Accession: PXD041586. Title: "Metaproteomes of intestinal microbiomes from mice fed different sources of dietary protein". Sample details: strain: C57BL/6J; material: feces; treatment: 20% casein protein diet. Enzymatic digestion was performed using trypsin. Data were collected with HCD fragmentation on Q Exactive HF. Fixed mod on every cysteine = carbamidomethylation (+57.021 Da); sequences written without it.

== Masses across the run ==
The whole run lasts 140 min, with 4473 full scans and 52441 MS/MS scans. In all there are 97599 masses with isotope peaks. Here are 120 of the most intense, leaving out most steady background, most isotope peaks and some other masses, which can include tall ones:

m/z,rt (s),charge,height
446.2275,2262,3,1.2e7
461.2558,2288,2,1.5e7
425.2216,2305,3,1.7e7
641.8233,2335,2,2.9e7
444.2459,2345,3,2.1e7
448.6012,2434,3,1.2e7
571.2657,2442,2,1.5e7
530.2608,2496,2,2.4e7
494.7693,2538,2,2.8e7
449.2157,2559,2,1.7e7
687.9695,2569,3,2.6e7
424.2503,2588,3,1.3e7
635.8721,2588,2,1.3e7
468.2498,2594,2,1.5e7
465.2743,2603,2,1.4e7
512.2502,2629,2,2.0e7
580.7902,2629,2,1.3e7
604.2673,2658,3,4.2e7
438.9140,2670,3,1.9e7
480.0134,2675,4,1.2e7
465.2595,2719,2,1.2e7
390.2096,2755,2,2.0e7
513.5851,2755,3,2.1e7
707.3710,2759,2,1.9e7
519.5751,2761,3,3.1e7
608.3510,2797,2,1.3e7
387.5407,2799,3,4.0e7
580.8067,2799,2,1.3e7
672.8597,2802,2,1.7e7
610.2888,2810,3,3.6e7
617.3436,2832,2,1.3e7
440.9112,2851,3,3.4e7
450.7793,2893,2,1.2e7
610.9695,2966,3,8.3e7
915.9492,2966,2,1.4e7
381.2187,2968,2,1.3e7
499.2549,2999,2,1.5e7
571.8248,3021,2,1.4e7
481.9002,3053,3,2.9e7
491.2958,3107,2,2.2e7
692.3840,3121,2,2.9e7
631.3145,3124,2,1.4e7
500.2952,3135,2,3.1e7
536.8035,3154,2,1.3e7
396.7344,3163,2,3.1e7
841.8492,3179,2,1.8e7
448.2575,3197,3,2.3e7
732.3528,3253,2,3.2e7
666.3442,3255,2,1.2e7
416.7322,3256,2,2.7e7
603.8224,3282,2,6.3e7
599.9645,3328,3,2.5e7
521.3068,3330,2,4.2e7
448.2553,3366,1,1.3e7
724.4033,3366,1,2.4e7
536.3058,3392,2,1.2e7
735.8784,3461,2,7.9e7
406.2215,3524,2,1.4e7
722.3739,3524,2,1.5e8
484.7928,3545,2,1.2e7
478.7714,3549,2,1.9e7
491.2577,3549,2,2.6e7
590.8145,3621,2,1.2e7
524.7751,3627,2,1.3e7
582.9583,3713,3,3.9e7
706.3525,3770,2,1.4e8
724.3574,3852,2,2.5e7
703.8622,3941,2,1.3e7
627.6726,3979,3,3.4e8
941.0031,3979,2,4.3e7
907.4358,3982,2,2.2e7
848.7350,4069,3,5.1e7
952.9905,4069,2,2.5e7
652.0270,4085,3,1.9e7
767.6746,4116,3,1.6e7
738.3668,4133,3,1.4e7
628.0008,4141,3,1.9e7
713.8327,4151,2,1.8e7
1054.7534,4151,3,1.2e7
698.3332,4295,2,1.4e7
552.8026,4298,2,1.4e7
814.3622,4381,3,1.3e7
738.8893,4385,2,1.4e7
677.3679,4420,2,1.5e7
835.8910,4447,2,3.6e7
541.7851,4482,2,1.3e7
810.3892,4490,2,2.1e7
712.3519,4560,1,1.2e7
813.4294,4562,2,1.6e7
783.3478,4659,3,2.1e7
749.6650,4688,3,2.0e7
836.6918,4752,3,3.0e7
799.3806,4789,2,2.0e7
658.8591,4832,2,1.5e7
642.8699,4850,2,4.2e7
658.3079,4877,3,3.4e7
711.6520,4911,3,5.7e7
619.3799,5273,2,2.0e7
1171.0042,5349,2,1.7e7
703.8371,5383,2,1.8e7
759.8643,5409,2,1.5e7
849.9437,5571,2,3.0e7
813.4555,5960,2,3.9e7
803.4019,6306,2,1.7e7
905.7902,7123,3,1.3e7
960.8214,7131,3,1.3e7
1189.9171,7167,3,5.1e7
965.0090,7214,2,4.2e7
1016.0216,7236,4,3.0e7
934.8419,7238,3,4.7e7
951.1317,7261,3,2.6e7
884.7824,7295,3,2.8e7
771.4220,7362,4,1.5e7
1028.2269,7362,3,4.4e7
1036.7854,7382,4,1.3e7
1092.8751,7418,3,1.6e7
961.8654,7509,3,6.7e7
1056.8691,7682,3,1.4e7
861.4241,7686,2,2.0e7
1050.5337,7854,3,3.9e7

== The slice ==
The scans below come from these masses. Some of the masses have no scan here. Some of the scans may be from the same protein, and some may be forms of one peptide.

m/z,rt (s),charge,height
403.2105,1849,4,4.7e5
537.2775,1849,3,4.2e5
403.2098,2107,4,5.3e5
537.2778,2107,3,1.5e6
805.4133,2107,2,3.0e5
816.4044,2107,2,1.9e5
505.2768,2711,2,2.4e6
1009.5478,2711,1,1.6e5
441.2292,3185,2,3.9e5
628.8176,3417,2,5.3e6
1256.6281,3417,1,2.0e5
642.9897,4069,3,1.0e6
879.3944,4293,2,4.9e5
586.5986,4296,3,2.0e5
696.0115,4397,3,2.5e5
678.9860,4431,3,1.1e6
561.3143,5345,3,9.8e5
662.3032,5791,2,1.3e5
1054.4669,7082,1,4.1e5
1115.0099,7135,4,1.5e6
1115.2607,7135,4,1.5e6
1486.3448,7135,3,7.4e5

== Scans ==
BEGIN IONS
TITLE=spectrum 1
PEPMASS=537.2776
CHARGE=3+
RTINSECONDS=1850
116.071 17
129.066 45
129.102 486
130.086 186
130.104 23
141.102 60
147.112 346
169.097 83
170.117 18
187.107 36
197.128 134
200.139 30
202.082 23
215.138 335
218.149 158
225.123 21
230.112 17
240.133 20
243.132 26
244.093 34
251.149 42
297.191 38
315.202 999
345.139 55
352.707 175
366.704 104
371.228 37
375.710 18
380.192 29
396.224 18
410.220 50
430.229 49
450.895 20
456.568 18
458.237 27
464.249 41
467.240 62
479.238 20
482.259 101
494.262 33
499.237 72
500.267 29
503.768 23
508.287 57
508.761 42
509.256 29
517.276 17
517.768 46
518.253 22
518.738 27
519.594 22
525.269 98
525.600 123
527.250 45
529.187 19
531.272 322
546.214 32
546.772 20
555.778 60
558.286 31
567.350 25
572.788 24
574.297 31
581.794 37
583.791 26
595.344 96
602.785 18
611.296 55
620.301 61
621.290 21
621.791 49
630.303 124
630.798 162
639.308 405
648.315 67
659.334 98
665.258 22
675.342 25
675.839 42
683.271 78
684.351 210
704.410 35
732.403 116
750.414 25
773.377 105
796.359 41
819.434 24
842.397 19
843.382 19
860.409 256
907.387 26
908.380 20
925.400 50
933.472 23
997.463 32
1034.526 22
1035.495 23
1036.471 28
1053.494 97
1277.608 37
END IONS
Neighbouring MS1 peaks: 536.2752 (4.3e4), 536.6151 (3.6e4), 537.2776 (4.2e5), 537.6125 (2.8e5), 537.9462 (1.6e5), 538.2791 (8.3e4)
Call: EIKELHSNTQDPAK
ID confidence: high
Source protein: Sucrase-isomaltase, intestinal (Mgam, A0A571BF69, Mus musculus)
Fragment ions: [(129.102, "y1-18"), (130.086, "y1-17"), (130.104, "y1-18 13C"), (141.102, "internal PA-28"), (147.112, "y1"), (169.097, "internal PA"), (200.139, "y2-18"), (202.082, "internal SN"), (215.138, "a2"), (218.149, "y2"), (225.123, "b2-18"), (230.112, "internal TQ"), (243.132, "b2"), (244.093, "internal QD"), (251.149, "internal LH"), (297.191, "y3-18"), (315.202, "y3"), (345.139, "internal TQD"), (366.704, "b6-18^2"), (371.228, "b3"), (375.710, "b6^2"), (380.192, "internal ELH"), (410.220, "b7-18^2"), (430.229, "y4"), (456.568, "y12^3"), (467.240, "b8-18^2"), (482.259, "b4-18"), (494.262, "y13^3"), (499.237, "y9^2"), (500.267, "b4"), (508.287, "internal KELH"), (517.768, "b9-18^2"), (518.253, "b9-17^2"), (531.272, "precursor-18^3"), (546.772, "y10-18^2"), (555.778, "y10^2"), (558.286, "y5"), (581.794, "b10-18^2"), (595.344, "b5-18"), (611.296, "y11-18^2"), (620.301, "y11^2"), (639.308, "b11-18^2"), (648.315, "b11^2"), (659.334, "y6"), (675.342, "y12-18^2"), (675.839, "y12-17^2"), (684.351, "y12^2"), (732.403, "b6-18"), (750.414, "b6"), (773.377, "y7"), (819.434, "b7-18"), (842.397, "y8-18"), (843.382, "y8-17"), (860.409, "y8"), (933.472, "b8-18"), (997.463, "y9"), (1034.526, "b9-18"), (1277.608, "b11-18")]

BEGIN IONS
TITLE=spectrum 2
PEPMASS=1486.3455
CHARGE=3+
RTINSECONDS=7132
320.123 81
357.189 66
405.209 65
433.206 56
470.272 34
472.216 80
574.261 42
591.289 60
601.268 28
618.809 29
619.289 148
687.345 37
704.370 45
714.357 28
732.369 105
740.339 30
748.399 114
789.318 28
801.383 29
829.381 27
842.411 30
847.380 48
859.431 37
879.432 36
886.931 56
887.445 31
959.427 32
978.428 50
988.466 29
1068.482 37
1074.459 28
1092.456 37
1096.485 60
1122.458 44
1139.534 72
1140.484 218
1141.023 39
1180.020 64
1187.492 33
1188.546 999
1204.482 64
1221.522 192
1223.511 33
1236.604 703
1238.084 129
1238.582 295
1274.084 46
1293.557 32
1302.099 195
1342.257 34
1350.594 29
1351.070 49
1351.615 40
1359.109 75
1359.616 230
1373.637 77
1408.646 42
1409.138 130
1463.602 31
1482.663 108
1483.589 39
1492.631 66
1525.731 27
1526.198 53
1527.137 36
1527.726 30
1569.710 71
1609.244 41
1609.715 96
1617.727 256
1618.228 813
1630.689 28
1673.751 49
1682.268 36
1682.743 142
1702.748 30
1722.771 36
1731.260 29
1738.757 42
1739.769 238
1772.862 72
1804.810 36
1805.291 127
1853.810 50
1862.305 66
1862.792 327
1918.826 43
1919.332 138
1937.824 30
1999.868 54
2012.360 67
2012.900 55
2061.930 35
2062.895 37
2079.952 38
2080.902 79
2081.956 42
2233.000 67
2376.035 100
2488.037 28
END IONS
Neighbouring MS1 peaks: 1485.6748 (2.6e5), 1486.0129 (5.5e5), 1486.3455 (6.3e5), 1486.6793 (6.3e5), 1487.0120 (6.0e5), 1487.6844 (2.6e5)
Call: FDGLWIDMNEPSSFVN[Deamidated]GAVPSGCSDATLNHPPYMPYLEAR at M+1
ID confidence: fairly high
Source protein: Sucrase-isomaltase, intestinal (Mgam, A0A571BF69, Mus musculus)
Fragment ions: [(320.123, "b3"), (357.189, "y3-18"), (405.209, "a4"), (433.206, "b4"), (470.272, "y4-18"), (472.216, "internal DGLW"), (591.289, "a5"), (601.268, "b5-18"), (618.809, "y10^2"), (619.289, "b5"), (687.345, "y11^2"), (704.370, "a6"), (714.357, "b6-18"), (732.369, "b6"), (748.399, "y6"), (829.381, "b7-18"), (842.411, "y14-18^2"), (847.380, "b7"), (879.432, "y7"), (886.931, "y15^2"), (978.428, "b8"), (1074.459, "b9-18"), (1092.456, "b9"), (1096.485, "y19^2"), (1139.534, "y9"), (1180.020, "y21-17^2"), (1188.546, "y21^2"), (1204.482, "b10-17"), (1221.522, "b10"), (1236.604, "y10"), (1238.084, "y22^2"), (1238.582, "y22^2 13C"), (1293.557, "y24-17^2"), (1302.099, "y24^2"), (1350.594, "y25-18^2"), (1351.070, "y25-17^2"), (1359.616, "y25^2"), (1373.637, "y11"), (1409.138, "y26^2"), (1482.663, "y27^2"), (1492.631, "b13"), (1526.198, "y28^2"), (1569.710, "y29^2"), (1609.244, "y30-18^2"), (1609.715, "y30-17^2"), (1618.228, "y30^2"), (1673.751, "y31-18^2"), (1682.743, "y31^2"), (1731.260, "y32-17^2"), (1738.757, "b15"), (1739.769, "y32^2"), (1772.862, "y15"), (1805.291, "y33^2"), (1853.810, "b16"), (1862.792, "y34^2"), (1919.332, "y35^2"), (2012.360, "y36^2"), (2062.895, "b19-18"), (2080.902, "b19"), (2376.035, "y21")]

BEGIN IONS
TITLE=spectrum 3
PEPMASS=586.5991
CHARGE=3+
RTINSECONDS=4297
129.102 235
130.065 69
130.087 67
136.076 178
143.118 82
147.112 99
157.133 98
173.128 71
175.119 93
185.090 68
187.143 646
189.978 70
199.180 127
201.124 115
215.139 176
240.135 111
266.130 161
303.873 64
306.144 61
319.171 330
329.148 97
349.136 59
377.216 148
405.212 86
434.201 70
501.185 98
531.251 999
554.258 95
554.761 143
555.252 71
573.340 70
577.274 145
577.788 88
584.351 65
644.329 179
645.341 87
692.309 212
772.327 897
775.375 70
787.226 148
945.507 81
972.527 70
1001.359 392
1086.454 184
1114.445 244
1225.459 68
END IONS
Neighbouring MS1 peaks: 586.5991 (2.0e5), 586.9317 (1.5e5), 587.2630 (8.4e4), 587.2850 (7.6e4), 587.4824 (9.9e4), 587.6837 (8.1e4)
Call: TLCMESEQILPDGSR + a sodium ion in place of a proton (+21.982 Da) (site open)
ID confidence: fairly high
Source protein: Sucrase-isomaltase, intestinal (Mgam, A0A571BF69, Mus musculus)
Fragment ions: [(175.119, "y1"), (187.143, "a2"), (215.139, "b2"), (266.130, "y5^2"), (319.171, "y3"), (434.201, "y4"), (531.251, "y5"), (644.329, "y6"), (692.309, "y12^2"), (772.327, "y13^2"), (1001.359, "b8"), (1086.454, "a9"), (1114.445, "b9")]

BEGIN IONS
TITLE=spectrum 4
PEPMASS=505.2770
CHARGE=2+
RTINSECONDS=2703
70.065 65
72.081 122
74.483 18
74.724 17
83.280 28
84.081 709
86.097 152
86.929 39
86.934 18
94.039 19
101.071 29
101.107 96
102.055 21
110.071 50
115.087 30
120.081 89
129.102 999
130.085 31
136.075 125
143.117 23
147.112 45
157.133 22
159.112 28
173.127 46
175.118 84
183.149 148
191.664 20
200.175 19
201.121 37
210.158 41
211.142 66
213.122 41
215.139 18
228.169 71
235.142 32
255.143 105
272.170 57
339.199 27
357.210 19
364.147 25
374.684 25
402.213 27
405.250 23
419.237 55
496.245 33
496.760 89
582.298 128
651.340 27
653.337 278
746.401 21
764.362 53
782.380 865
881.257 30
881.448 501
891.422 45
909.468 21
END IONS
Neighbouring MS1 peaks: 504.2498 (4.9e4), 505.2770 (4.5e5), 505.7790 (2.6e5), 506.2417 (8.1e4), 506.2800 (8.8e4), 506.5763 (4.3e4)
Call: KVEAYFPR
ID confidence: high
Source protein: Sucrase-isomaltase, intestinal (Mgam, A0A571BF69, Mus musculus)
Fragment ions: [(70.065, "imm. P"), (72.081, "imm. V"), (84.081, "imm. K-17"), (101.107, "a1"), (102.055, "imm. E"), (120.081, "imm. F"), (136.075, "imm. Y"), (175.118, "y1"), (200.175, "a2"), (210.158, "b2-18"), (211.142, "b2-17"), (228.169, "b2"), (255.143, "y2-17"), (272.170, "y2"), (339.199, "b3-18"), (357.210, "b3"), (364.147, "internal EAY"), (402.213, "y3-17"), (419.237, "y3"), (496.760, "precursor-17^2"), (582.298, "y4"), (653.337, "y5"), (764.362, "y6-18"), (782.380, "y6"), (881.448, "y7")]

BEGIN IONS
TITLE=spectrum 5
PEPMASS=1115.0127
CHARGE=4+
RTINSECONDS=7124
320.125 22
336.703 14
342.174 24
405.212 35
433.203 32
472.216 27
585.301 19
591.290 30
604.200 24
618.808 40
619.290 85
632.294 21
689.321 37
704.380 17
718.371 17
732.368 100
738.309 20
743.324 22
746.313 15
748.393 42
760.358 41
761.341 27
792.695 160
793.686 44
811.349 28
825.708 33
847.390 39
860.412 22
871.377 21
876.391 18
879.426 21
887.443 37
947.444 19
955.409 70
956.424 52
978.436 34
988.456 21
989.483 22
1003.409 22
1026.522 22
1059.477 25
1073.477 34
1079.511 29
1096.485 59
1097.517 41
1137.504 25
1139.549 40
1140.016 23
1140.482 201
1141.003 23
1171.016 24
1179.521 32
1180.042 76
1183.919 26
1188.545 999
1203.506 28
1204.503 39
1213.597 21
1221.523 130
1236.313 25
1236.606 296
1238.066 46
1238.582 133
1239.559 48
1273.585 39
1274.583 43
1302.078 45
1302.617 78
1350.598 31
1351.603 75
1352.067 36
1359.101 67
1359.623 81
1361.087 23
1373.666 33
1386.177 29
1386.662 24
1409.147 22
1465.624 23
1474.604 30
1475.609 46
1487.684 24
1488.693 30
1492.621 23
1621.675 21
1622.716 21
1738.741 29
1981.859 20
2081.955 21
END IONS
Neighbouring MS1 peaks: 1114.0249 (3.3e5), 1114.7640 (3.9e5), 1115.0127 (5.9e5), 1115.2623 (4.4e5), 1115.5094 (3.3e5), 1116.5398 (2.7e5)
Call: FDGLWIDMNEPSSFVN[Deamidated]GAVPSGCSDATLNHPPYMPYLEAR at M+1
ID confidence: low
Other candidates: FDGLWIDMNEPSSFVNGAVPSGCSDATLNHPPYMPYLEAR at M+2 (very low)
Either deamidation, or the instrument picked a heavier isotope.
Source protein: Sucrase-isomaltase, intestinal (Mgam, A0A571BF69, Mus musculus)
Fragment ions, assuming the first: [(320.125, "b3"), (405.212, "a4"), (433.203, "b4"), (472.216, "internal DGLW"), (591.290, "a5"), (604.200, "internal PSGCSD"), (618.808, "y10^2"), (619.290, "b5"), (732.368, "b6"), (748.393, "y6"), (760.358, "y20^3"), (792.695, "y21^3"), (825.708, "y22^3"), (847.390, "b7"), (879.426, "y7"), (978.436, "b8"), (1059.477, "y18-17^2"), (1096.485, "y19^2"), (1139.549, "y9"), (1140.016, "y20^2"), (1179.521, "y21-18^2"), (1180.042, "y21-17^2"), (1188.545, "y21^2"), (1203.506, "b10-18"), (1204.503, "b10-17"), (1221.523, "b10"), (1236.606, "y10"), (1238.066, "y22^2"), (1273.585, "y23^2"), (1350.598, "y25-18^2"), (1359.623, "y25^2"), (1373.666, "y11"), (1409.147, "y26^2"), (1474.604, "b13-18"), (1475.609, "b13-17"), (1487.684, "y12"), (1488.693, "y12 13C"), (1492.621, "b13"), (1621.675, "b14-18"), (1981.859, "b18")]

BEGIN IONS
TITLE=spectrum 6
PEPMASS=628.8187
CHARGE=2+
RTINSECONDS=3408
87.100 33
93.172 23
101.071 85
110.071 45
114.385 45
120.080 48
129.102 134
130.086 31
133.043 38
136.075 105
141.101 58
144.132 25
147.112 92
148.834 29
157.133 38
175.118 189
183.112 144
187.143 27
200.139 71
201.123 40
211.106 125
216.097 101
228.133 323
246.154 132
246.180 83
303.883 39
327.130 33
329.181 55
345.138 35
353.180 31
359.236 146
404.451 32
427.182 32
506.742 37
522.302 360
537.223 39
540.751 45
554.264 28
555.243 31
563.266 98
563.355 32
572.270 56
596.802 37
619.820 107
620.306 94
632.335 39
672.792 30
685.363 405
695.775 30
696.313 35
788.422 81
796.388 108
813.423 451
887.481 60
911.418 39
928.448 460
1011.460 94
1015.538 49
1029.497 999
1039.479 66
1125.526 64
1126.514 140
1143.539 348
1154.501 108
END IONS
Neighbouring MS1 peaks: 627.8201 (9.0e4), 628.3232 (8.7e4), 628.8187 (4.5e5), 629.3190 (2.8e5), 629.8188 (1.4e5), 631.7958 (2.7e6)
Call: INTDQYYLAR
ID confidence: high
Source protein: Sucrase-isomaltase, intestinal (Mgam, A0A571BF69, Mus musculus)
Fragment ions: [(101.071, "imm. Q"), (136.075, "imm. Y"), (175.118, "y1"), (200.139, "a2"), (211.106, "b2-17"), (216.097, "internal NT"), (228.133, "b2"), (246.154, "y2"), (327.130, "internal YY"), (329.181, "b3"), (345.138, "internal TDQ"), (359.236, "y3"), (427.182, "b4-17"), (506.742, "y8-17^2"), (522.302, "y4"), (555.243, "b5-17"), (563.266, "y9-18^2"), (572.270, "b5"), (620.306, "precursor-17^2"), (685.363, "y5"), (813.423, "y6"), (911.418, "y7-17"), (928.448, "y7"), (1029.497, "y8"), (1125.526, "y9-18"), (1126.514, "y9-17"), (1143.539, "y9")]

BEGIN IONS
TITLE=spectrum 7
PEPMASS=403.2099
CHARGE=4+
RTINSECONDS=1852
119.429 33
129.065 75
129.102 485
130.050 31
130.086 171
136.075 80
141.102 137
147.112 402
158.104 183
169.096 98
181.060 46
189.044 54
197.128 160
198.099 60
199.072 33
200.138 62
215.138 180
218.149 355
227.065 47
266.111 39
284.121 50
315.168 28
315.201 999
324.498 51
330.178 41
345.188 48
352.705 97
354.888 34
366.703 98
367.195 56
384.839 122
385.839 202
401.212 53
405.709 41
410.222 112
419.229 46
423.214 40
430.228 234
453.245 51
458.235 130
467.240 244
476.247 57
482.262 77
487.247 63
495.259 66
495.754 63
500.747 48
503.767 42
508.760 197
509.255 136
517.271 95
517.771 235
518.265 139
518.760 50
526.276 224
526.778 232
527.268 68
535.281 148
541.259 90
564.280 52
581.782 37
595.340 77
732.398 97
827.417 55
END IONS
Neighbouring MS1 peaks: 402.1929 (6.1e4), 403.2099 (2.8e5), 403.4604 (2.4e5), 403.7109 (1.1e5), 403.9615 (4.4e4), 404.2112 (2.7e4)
The same neutral mass as scan 1, in a different charge state and at about the same time. The peaks in common include scan 1's y1, y2, y3 and y4.
Call: EIKELHSNTQDPAK
ID confidence: high
Source protein: Sucrase-isomaltase, intestinal (Mgam, A0A571BF69, Mus musculus)
Fragment ions: [(129.102, "y1-18"), (130.086, "y1-17"), (141.102, "internal PA-28"), (147.112, "y1"), (158.104, "y3^2"), (169.096, "internal PA"), (200.138, "y2-18"), (215.138, "a2"), (218.149, "y2"), (284.121, "internal DPA"), (315.201, "y3"), (366.703, "b6-18^2"), (367.195, "b6-17^2"), (410.222, "b7-18^2"), (419.229, "b7^2"), (430.228, "y4"), (467.240, "b8-18^2"), (476.247, "b8^2"), (482.262, "b4-18"), (541.259, "y5-17"), (595.340, "b5-18"), (732.398, "b6-18")]

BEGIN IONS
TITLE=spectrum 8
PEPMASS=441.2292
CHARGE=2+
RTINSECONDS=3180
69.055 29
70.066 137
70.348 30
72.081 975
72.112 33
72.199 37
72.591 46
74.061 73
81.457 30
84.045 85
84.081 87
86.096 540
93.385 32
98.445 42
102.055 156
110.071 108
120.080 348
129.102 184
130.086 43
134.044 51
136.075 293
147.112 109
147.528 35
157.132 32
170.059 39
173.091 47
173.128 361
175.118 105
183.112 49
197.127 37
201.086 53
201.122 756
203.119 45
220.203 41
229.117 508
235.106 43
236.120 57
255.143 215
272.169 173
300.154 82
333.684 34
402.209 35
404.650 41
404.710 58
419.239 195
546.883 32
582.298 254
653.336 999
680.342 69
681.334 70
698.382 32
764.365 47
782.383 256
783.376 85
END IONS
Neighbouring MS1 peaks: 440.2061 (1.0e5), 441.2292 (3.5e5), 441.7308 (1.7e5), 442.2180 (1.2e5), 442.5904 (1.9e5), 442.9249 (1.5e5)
Compared with scan 4, this peptide measures about 128.10 Da lighter. The peaks in common include that scan's y1, y2, y3, y4, y5 and y6. Shifted by that mass: scan 4's b3 to 229.117 (b2 here).
Call: VEAYFPR
ID confidence: high
Source protein: Sucrase-isomaltase, intestinal (Mgam, A0A571BF69, Mus musculus)
Fragment ions: [(70.066, "imm. P"), (72.081, "imm. V"), (84.045, "imm. E-18"), (102.055, "imm. E"), (120.080, "imm. F"), (136.075, "imm. Y"), (173.091, "internal EA-28"), (175.118, "y1"), (201.086, "internal EA"), (201.122, "a2"), (229.117, "b2"), (235.106, "internal AY"), (255.143, "y2-17"), (272.169, "y2"), (300.154, "b3"), (402.209, "y3-17"), (419.239, "y3"), (582.298, "y4"), (653.336, "y5"), (764.365, "y6-18"), (782.383, "y6")]

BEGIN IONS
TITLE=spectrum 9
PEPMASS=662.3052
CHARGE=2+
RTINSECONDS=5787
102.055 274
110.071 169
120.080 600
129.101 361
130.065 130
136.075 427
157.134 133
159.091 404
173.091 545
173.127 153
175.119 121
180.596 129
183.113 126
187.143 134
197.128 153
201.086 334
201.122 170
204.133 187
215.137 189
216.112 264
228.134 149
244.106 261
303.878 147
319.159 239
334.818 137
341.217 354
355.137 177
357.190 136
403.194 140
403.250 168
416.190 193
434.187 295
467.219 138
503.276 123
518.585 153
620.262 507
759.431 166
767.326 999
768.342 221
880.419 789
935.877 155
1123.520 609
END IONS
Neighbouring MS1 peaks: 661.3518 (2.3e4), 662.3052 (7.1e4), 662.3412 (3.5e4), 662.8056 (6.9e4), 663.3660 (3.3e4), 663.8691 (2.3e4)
Call: AEGWLFWDDGK
ID confidence: high
Source protein: Sucrase-isomaltase, intestinal (Mgam, A0A571BF69, Mus musculus)
Fragment ions: [(102.055, "imm. E"), (120.080, "imm. F"), (129.101, "y1-18"), (159.091, "imm. W"), (173.091, "a2"), (201.086, "b2"), (204.133, "y2"), (216.112, "internal GW-28"), (244.106, "internal GW"), (319.159, "y3"), (357.190, "internal GWL"), (434.187, "y4"), (620.262, "y5"), (767.326, "y6"), (880.419, "y7"), (1123.520, "y9")]

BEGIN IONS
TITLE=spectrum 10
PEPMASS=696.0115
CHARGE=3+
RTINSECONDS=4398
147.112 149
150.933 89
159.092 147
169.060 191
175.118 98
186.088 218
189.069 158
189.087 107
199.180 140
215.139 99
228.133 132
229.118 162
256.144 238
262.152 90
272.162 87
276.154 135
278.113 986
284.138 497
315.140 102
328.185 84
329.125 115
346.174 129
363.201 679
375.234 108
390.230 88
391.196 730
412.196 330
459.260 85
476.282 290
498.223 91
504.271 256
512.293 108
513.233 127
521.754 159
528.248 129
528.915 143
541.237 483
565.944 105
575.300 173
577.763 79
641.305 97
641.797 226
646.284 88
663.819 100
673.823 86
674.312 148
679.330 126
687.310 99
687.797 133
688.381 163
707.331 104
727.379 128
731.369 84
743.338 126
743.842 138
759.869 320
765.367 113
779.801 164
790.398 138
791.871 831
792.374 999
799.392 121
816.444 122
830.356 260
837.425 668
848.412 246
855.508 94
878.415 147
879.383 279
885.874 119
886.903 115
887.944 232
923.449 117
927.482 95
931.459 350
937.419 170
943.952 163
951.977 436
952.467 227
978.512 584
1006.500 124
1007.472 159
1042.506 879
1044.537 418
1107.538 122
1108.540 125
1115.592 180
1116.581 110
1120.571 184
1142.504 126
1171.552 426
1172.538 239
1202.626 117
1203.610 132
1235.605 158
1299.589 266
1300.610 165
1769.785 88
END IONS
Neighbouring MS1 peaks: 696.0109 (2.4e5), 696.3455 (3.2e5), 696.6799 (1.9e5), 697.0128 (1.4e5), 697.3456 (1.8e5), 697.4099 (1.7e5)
Call: GGYILPWQEPAM[Oxidation]NTHLSR
ID confidence: high
Source protein: Sucrase-isomaltase, intestinal (Mgam, A0A571BF69, Mus musculus)
Fragment ions: [(159.092, "imm. W"), (175.118, "y1"), (262.152, "y2"), (278.113, "b3"), (363.201, "a4"), (375.234, "y3"), (391.196, "b4"), (412.196, "internal PWQ"), (512.293, "y4"), (521.754, "y9^2"), (541.237, "internal PWQE"), (577.763, "y10-17^2"), (641.305, "y11-18^2"), (641.797, "y11-17^2"), (727.379, "y6"), (743.338, "y12^2"), (743.842, "y12^2 13C"), (759.869, "y13-64^2"), (791.871, "y13^2"), (792.374, "y13^2 13C"), (848.412, "y14^2"), (978.512, "y9-64"), (1006.500, "y17-17^2"), (1042.506, "y9"), (1171.552, "y10"), (1235.605, "y11-64"), (1299.589, "y11")]

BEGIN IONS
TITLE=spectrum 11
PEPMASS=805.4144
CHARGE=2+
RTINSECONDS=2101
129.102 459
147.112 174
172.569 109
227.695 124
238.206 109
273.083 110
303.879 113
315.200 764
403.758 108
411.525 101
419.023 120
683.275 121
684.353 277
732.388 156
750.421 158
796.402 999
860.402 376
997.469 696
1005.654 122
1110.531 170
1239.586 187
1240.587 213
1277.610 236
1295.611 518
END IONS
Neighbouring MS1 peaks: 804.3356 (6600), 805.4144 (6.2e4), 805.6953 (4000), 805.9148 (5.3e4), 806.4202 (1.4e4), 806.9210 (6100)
Same neutral mass as scan 1, at another charge, but 4 min later. Shared peaks include scan 1's y1, y3, y8 and y9.
Call: EIKELHSNTQDPAK
ID confidence: fairly high
Source protein: Sucrase-isomaltase, intestinal (Mgam, A0A571BF69, Mus musculus)
Fragment ions: [(129.102, "y1-18"), (147.112, "y1"), (315.200, "y3"), (796.402, "precursor-18^2"), (860.402, "y8"), (997.469, "y9"), (1239.586, "y11"), (1240.587, "y11 13C"), (1277.610, "b11-18"), (1295.611, "b11")]

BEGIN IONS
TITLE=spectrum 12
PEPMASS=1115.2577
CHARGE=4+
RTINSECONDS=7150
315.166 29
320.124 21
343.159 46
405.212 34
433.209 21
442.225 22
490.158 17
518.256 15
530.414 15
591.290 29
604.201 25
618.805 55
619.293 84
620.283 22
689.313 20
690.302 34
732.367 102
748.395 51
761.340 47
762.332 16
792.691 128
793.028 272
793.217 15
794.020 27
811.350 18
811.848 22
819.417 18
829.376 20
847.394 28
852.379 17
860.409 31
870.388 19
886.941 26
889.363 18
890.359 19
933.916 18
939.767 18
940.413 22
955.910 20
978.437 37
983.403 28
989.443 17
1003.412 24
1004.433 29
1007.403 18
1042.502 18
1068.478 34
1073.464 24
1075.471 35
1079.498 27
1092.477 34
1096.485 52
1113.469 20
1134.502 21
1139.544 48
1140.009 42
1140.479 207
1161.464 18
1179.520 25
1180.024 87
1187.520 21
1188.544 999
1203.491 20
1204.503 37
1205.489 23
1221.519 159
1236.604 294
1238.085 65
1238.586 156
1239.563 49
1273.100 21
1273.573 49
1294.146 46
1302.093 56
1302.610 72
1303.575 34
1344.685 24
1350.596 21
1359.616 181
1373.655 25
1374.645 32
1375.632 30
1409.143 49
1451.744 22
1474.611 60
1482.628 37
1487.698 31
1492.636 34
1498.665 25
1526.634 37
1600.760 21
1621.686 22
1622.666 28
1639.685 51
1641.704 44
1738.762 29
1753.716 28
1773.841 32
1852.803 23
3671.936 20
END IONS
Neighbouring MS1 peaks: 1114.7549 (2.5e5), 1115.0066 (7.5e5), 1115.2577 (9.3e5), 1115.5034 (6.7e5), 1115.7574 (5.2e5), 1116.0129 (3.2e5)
Call: FDGLWIDMNEPSSFVN[Deamidated]GAVPSGCSDATLNHPPYMPYLEAR at M+2
ID confidence: fairly high
Source protein: Sucrase-isomaltase, intestinal (Mgam, A0A571BF69, Mus musculus)
Fragment ions: [(320.124, "b3"), (343.159, "internal VN[Deamidated]GA"), (405.212, "a4"), (433.209, "b4"), (490.158, "internal DMNE"), (518.256, "internal PSSFV"), (591.290, "a5"), (604.201, "internal PSGCSD"), (618.805, "y10^2"), (619.293, "b5"), (732.367, "b6"), (748.395, "y6"), (792.691, "y21^3"), (793.028, "y21^3 13C"), (829.376, "b7-18"), (847.394, "b7"), (886.941, "y15^2"), (939.767, "y26^3"), (978.437, "b8"), (1042.502, "y8"), (1075.471, "b9-17"), (1092.477, "b9"), (1096.485, "y19^2"), (1139.544, "y9"), (1140.009, "y20^2"), (1179.520, "y21-18^2"), (1180.024, "y21-17^2"), (1188.544, "y21^2"), (1203.491, "b10-18"), (1204.503, "b10-17"), (1221.519, "b10"), (1236.604, "y10"), (1238.085, "y22^2"), (1238.586, "y22^2 13C"), (1273.573, "y23^2"), (1302.093, "y24^2"), (1350.596, "y25-18^2"), (1359.616, "y25^2"), (1373.655, "y11"), (1409.143, "y26^2"), (1474.611, "b13-18"), (1487.698, "y12"), (1492.636, "b13"), (1621.686, "b14-18"), (1622.666, "b14-17"), (1639.685, "b14"), (1738.762, "b15")]

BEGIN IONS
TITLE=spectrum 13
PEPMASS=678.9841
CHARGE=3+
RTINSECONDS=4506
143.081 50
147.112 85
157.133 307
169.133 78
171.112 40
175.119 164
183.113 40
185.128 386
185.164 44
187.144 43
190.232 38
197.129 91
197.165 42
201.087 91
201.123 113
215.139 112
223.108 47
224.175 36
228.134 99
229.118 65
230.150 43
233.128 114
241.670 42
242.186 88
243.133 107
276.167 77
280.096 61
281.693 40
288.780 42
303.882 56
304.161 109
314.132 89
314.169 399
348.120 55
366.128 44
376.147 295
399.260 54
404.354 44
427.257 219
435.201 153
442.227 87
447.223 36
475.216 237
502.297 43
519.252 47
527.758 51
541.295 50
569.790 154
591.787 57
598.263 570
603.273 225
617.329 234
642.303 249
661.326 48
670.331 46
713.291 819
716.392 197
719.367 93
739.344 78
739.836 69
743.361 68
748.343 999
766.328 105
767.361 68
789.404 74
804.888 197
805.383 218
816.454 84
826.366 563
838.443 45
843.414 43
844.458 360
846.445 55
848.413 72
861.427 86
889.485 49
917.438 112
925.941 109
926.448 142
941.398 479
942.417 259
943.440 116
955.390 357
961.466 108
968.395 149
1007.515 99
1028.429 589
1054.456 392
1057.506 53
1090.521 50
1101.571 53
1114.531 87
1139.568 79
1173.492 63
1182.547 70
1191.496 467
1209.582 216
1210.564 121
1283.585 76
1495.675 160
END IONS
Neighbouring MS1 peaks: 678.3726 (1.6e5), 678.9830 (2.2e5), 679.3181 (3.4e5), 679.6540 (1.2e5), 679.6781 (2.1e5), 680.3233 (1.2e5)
Call: KIPYDVQYSDIDYMER
ID confidence: fairly high
Source protein: Sucrase-isomaltase, intestinal (Mgam, A0A571BF69, Mus musculus)
Fragment ions: [(175.119, "y1"), (224.175, "b2-18"), (242.186, "b2"), (304.161, "y2"), (348.120, "internal YSD-18"), (366.128, "internal YSD"), (376.147, "internal PYD"), (435.201, "y3"), (475.216, "internal PYDV"), (502.297, "b4"), (598.263, "y4"), (603.273, "internal PYDVQ"), (617.329, "b5"), (713.291, "y5"), (716.392, "b6"), (816.454, "a7"), (826.366, "y6"), (844.458, "b7"), (941.398, "y7"), (1007.515, "b8"), (1028.429, "y8"), (1173.492, "y9-18"), (1191.496, "y9"), (1209.582, "b10")]

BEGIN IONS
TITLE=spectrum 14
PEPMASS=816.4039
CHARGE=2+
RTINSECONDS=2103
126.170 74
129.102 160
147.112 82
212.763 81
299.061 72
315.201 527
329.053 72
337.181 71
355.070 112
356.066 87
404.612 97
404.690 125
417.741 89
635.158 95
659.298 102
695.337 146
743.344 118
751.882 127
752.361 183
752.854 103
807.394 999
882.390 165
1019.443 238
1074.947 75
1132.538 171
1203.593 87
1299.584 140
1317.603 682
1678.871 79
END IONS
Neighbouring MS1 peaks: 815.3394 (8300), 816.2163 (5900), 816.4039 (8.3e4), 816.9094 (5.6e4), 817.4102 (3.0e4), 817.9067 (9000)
Against scan 11, this peptide measures about 21.98 Da heavier. Recurring here: scan 11's y1 and y3. Shifted by that mass: scan 11's b11 to 1317.603, y8 to 882.390, y9 to 1019.443.
Call: EIKELHSNTQDPAK and a sodium ion in place of a proton (+21.982 Da), position not fixed by the fragments
ID confidence: fairly high
Source protein: Sucrase-isomaltase, intestinal (Mgam, A0A571BF69, Mus musculus)
Fragment ions: [(129.102, "y1-18"), (147.112, "y1"), (315.201, "y3"), (659.298, "b11^2"), (695.337, "y12^2"), (743.344, "b13^2"), (751.882, "y13^2"), (807.394, "precursor-18^2"), (882.390, "y8"), (1019.443, "y9"), (1132.538, "y10"), (1299.584, "b11-18"), (1317.603, "b11")]

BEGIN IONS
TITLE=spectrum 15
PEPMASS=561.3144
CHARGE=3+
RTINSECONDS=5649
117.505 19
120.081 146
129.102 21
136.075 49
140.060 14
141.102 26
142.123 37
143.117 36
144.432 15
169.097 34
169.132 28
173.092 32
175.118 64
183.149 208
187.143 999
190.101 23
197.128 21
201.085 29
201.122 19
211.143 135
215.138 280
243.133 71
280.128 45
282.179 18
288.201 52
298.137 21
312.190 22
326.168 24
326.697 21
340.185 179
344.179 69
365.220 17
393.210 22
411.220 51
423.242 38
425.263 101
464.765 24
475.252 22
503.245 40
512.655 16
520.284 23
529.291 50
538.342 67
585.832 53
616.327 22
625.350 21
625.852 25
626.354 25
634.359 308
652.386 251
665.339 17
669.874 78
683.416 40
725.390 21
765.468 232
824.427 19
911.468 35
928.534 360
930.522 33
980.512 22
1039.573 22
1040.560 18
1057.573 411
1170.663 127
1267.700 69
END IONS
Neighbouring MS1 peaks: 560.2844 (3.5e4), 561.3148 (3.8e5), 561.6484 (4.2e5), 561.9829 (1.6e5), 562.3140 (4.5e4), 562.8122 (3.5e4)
Call: TLEAPLEYINLHIR
ID confidence: high
Source protein: Sucrase-isomaltase, intestinal (Mgam, A0A571BF69, Mus musculus)
Fragment ions: [(136.075, "imm. Y"), (141.102, "internal AP-28"), (169.097, "internal AP"), (173.092, "internal EA-28"), (175.118, "y1"), (183.149, "internal PL-28"), (187.143, "a2"), (197.128, "b2-18"), (201.085, "internal EA"), (211.143, "internal PL"), (215.138, "b2"), (243.133, "internal LE"), (280.128, "internal EAP-18"), (282.179, "internal APL"), (288.201, "y2"), (298.137, "internal EAP"), (326.168, "b3-18"), (326.697, "y5^2"), (340.185, "internal PLE"), (344.179, "b3"), (411.220, "internal LEAP"), (425.263, "y3"), (464.765, "y7^2"), (503.245, "internal PLEY"), (520.284, "y8-18^2"), (529.291, "y8^2"), (538.342, "y4"), (585.832, "y9^2"), (616.327, "internal PLEYI"), (625.350, "b6"), (625.852, "y10-17^2"), (626.354, "y10-17^2 13C"), (634.359, "y10^2"), (652.386, "y5"), (669.874, "y11^2"), (725.390, "y12-18^2"), (765.468, "y6"), (928.534, "y7"), (1039.573, "y8-18"), (1040.560, "y8-17"), (1057.573, "y8"), (1170.663, "y9"), (1267.700, "y10")]

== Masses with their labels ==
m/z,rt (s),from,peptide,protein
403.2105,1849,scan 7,EIKELHSNTQDPAK,Mgam
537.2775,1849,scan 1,EIKELHSNTQDPAK,Mgam
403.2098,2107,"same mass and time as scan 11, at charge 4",EIKELHSNTQDPAK,Mgam
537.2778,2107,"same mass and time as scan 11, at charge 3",EIKELHSNTQDPAK,Mgam
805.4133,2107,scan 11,EIKELHSNTQDPAK,Mgam
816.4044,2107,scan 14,"EIKELHSNTQDPAK and a sodium ion in place of a proton (+21.982 Da), position not fixed by the fragments",Mgam
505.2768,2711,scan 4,KVEAYFPR,Mgam
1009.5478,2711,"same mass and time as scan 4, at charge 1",KVEAYFPR,Mgam
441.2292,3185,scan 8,VEAYFPR,Mgam
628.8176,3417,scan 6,INTDQYYLAR,Mgam
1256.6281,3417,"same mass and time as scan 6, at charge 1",INTDQYYLAR,Mgam
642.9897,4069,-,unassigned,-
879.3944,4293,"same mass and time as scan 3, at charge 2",TLCMESEQILPDGSR + a sodium ion in place of a proton (+21.982 Da) (site open),Mgam
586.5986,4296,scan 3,"TLCMESEQILPDGSR and a sodium ion in place of a proton (+21.982 Da), position not fixed by the fragments",Mgam
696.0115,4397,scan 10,GGYILPWQEPAM[Oxidation]NTHLSR,Mgam
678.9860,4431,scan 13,KIPYDVQYSDIDYMER,Mgam
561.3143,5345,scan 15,TLEAPLEYINLHIR,Mgam
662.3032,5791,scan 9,AEGWLFWDDGK,Mgam
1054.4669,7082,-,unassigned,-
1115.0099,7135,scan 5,FDGLWIDMNEPSSFVN[Deamidated]GAVPSGCSDATLNHPPYMPYLEAR at M+1 (uncertain),Mgam
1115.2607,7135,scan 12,FDGLWIDMNEPSSFVN[Deamidated]GAVPSGCSDATLNHPPYMPYLEAR at M+2,Mgam
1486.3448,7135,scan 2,FDGLWIDMNEPSSFVN[Deamidated]GAVPSGCSDATLNHPPYMPYLEAR at M+1,Mgam

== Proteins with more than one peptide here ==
- Scans 1, 2, 3, 4, 5, 6, 7, 8, 9, 10, 11, 12, 13, 14 and 15: 10 peptides of Sucrase-isomaltase, intestinal (Mgam, A0A571BF69, Mus musculus). These scans cover residues 3033-3048, 3160-3173, 3177-3216, 3224-3238, 3435-3442, 3462-3493, 3509-3519 and 3521-3530 of its 3616 residues.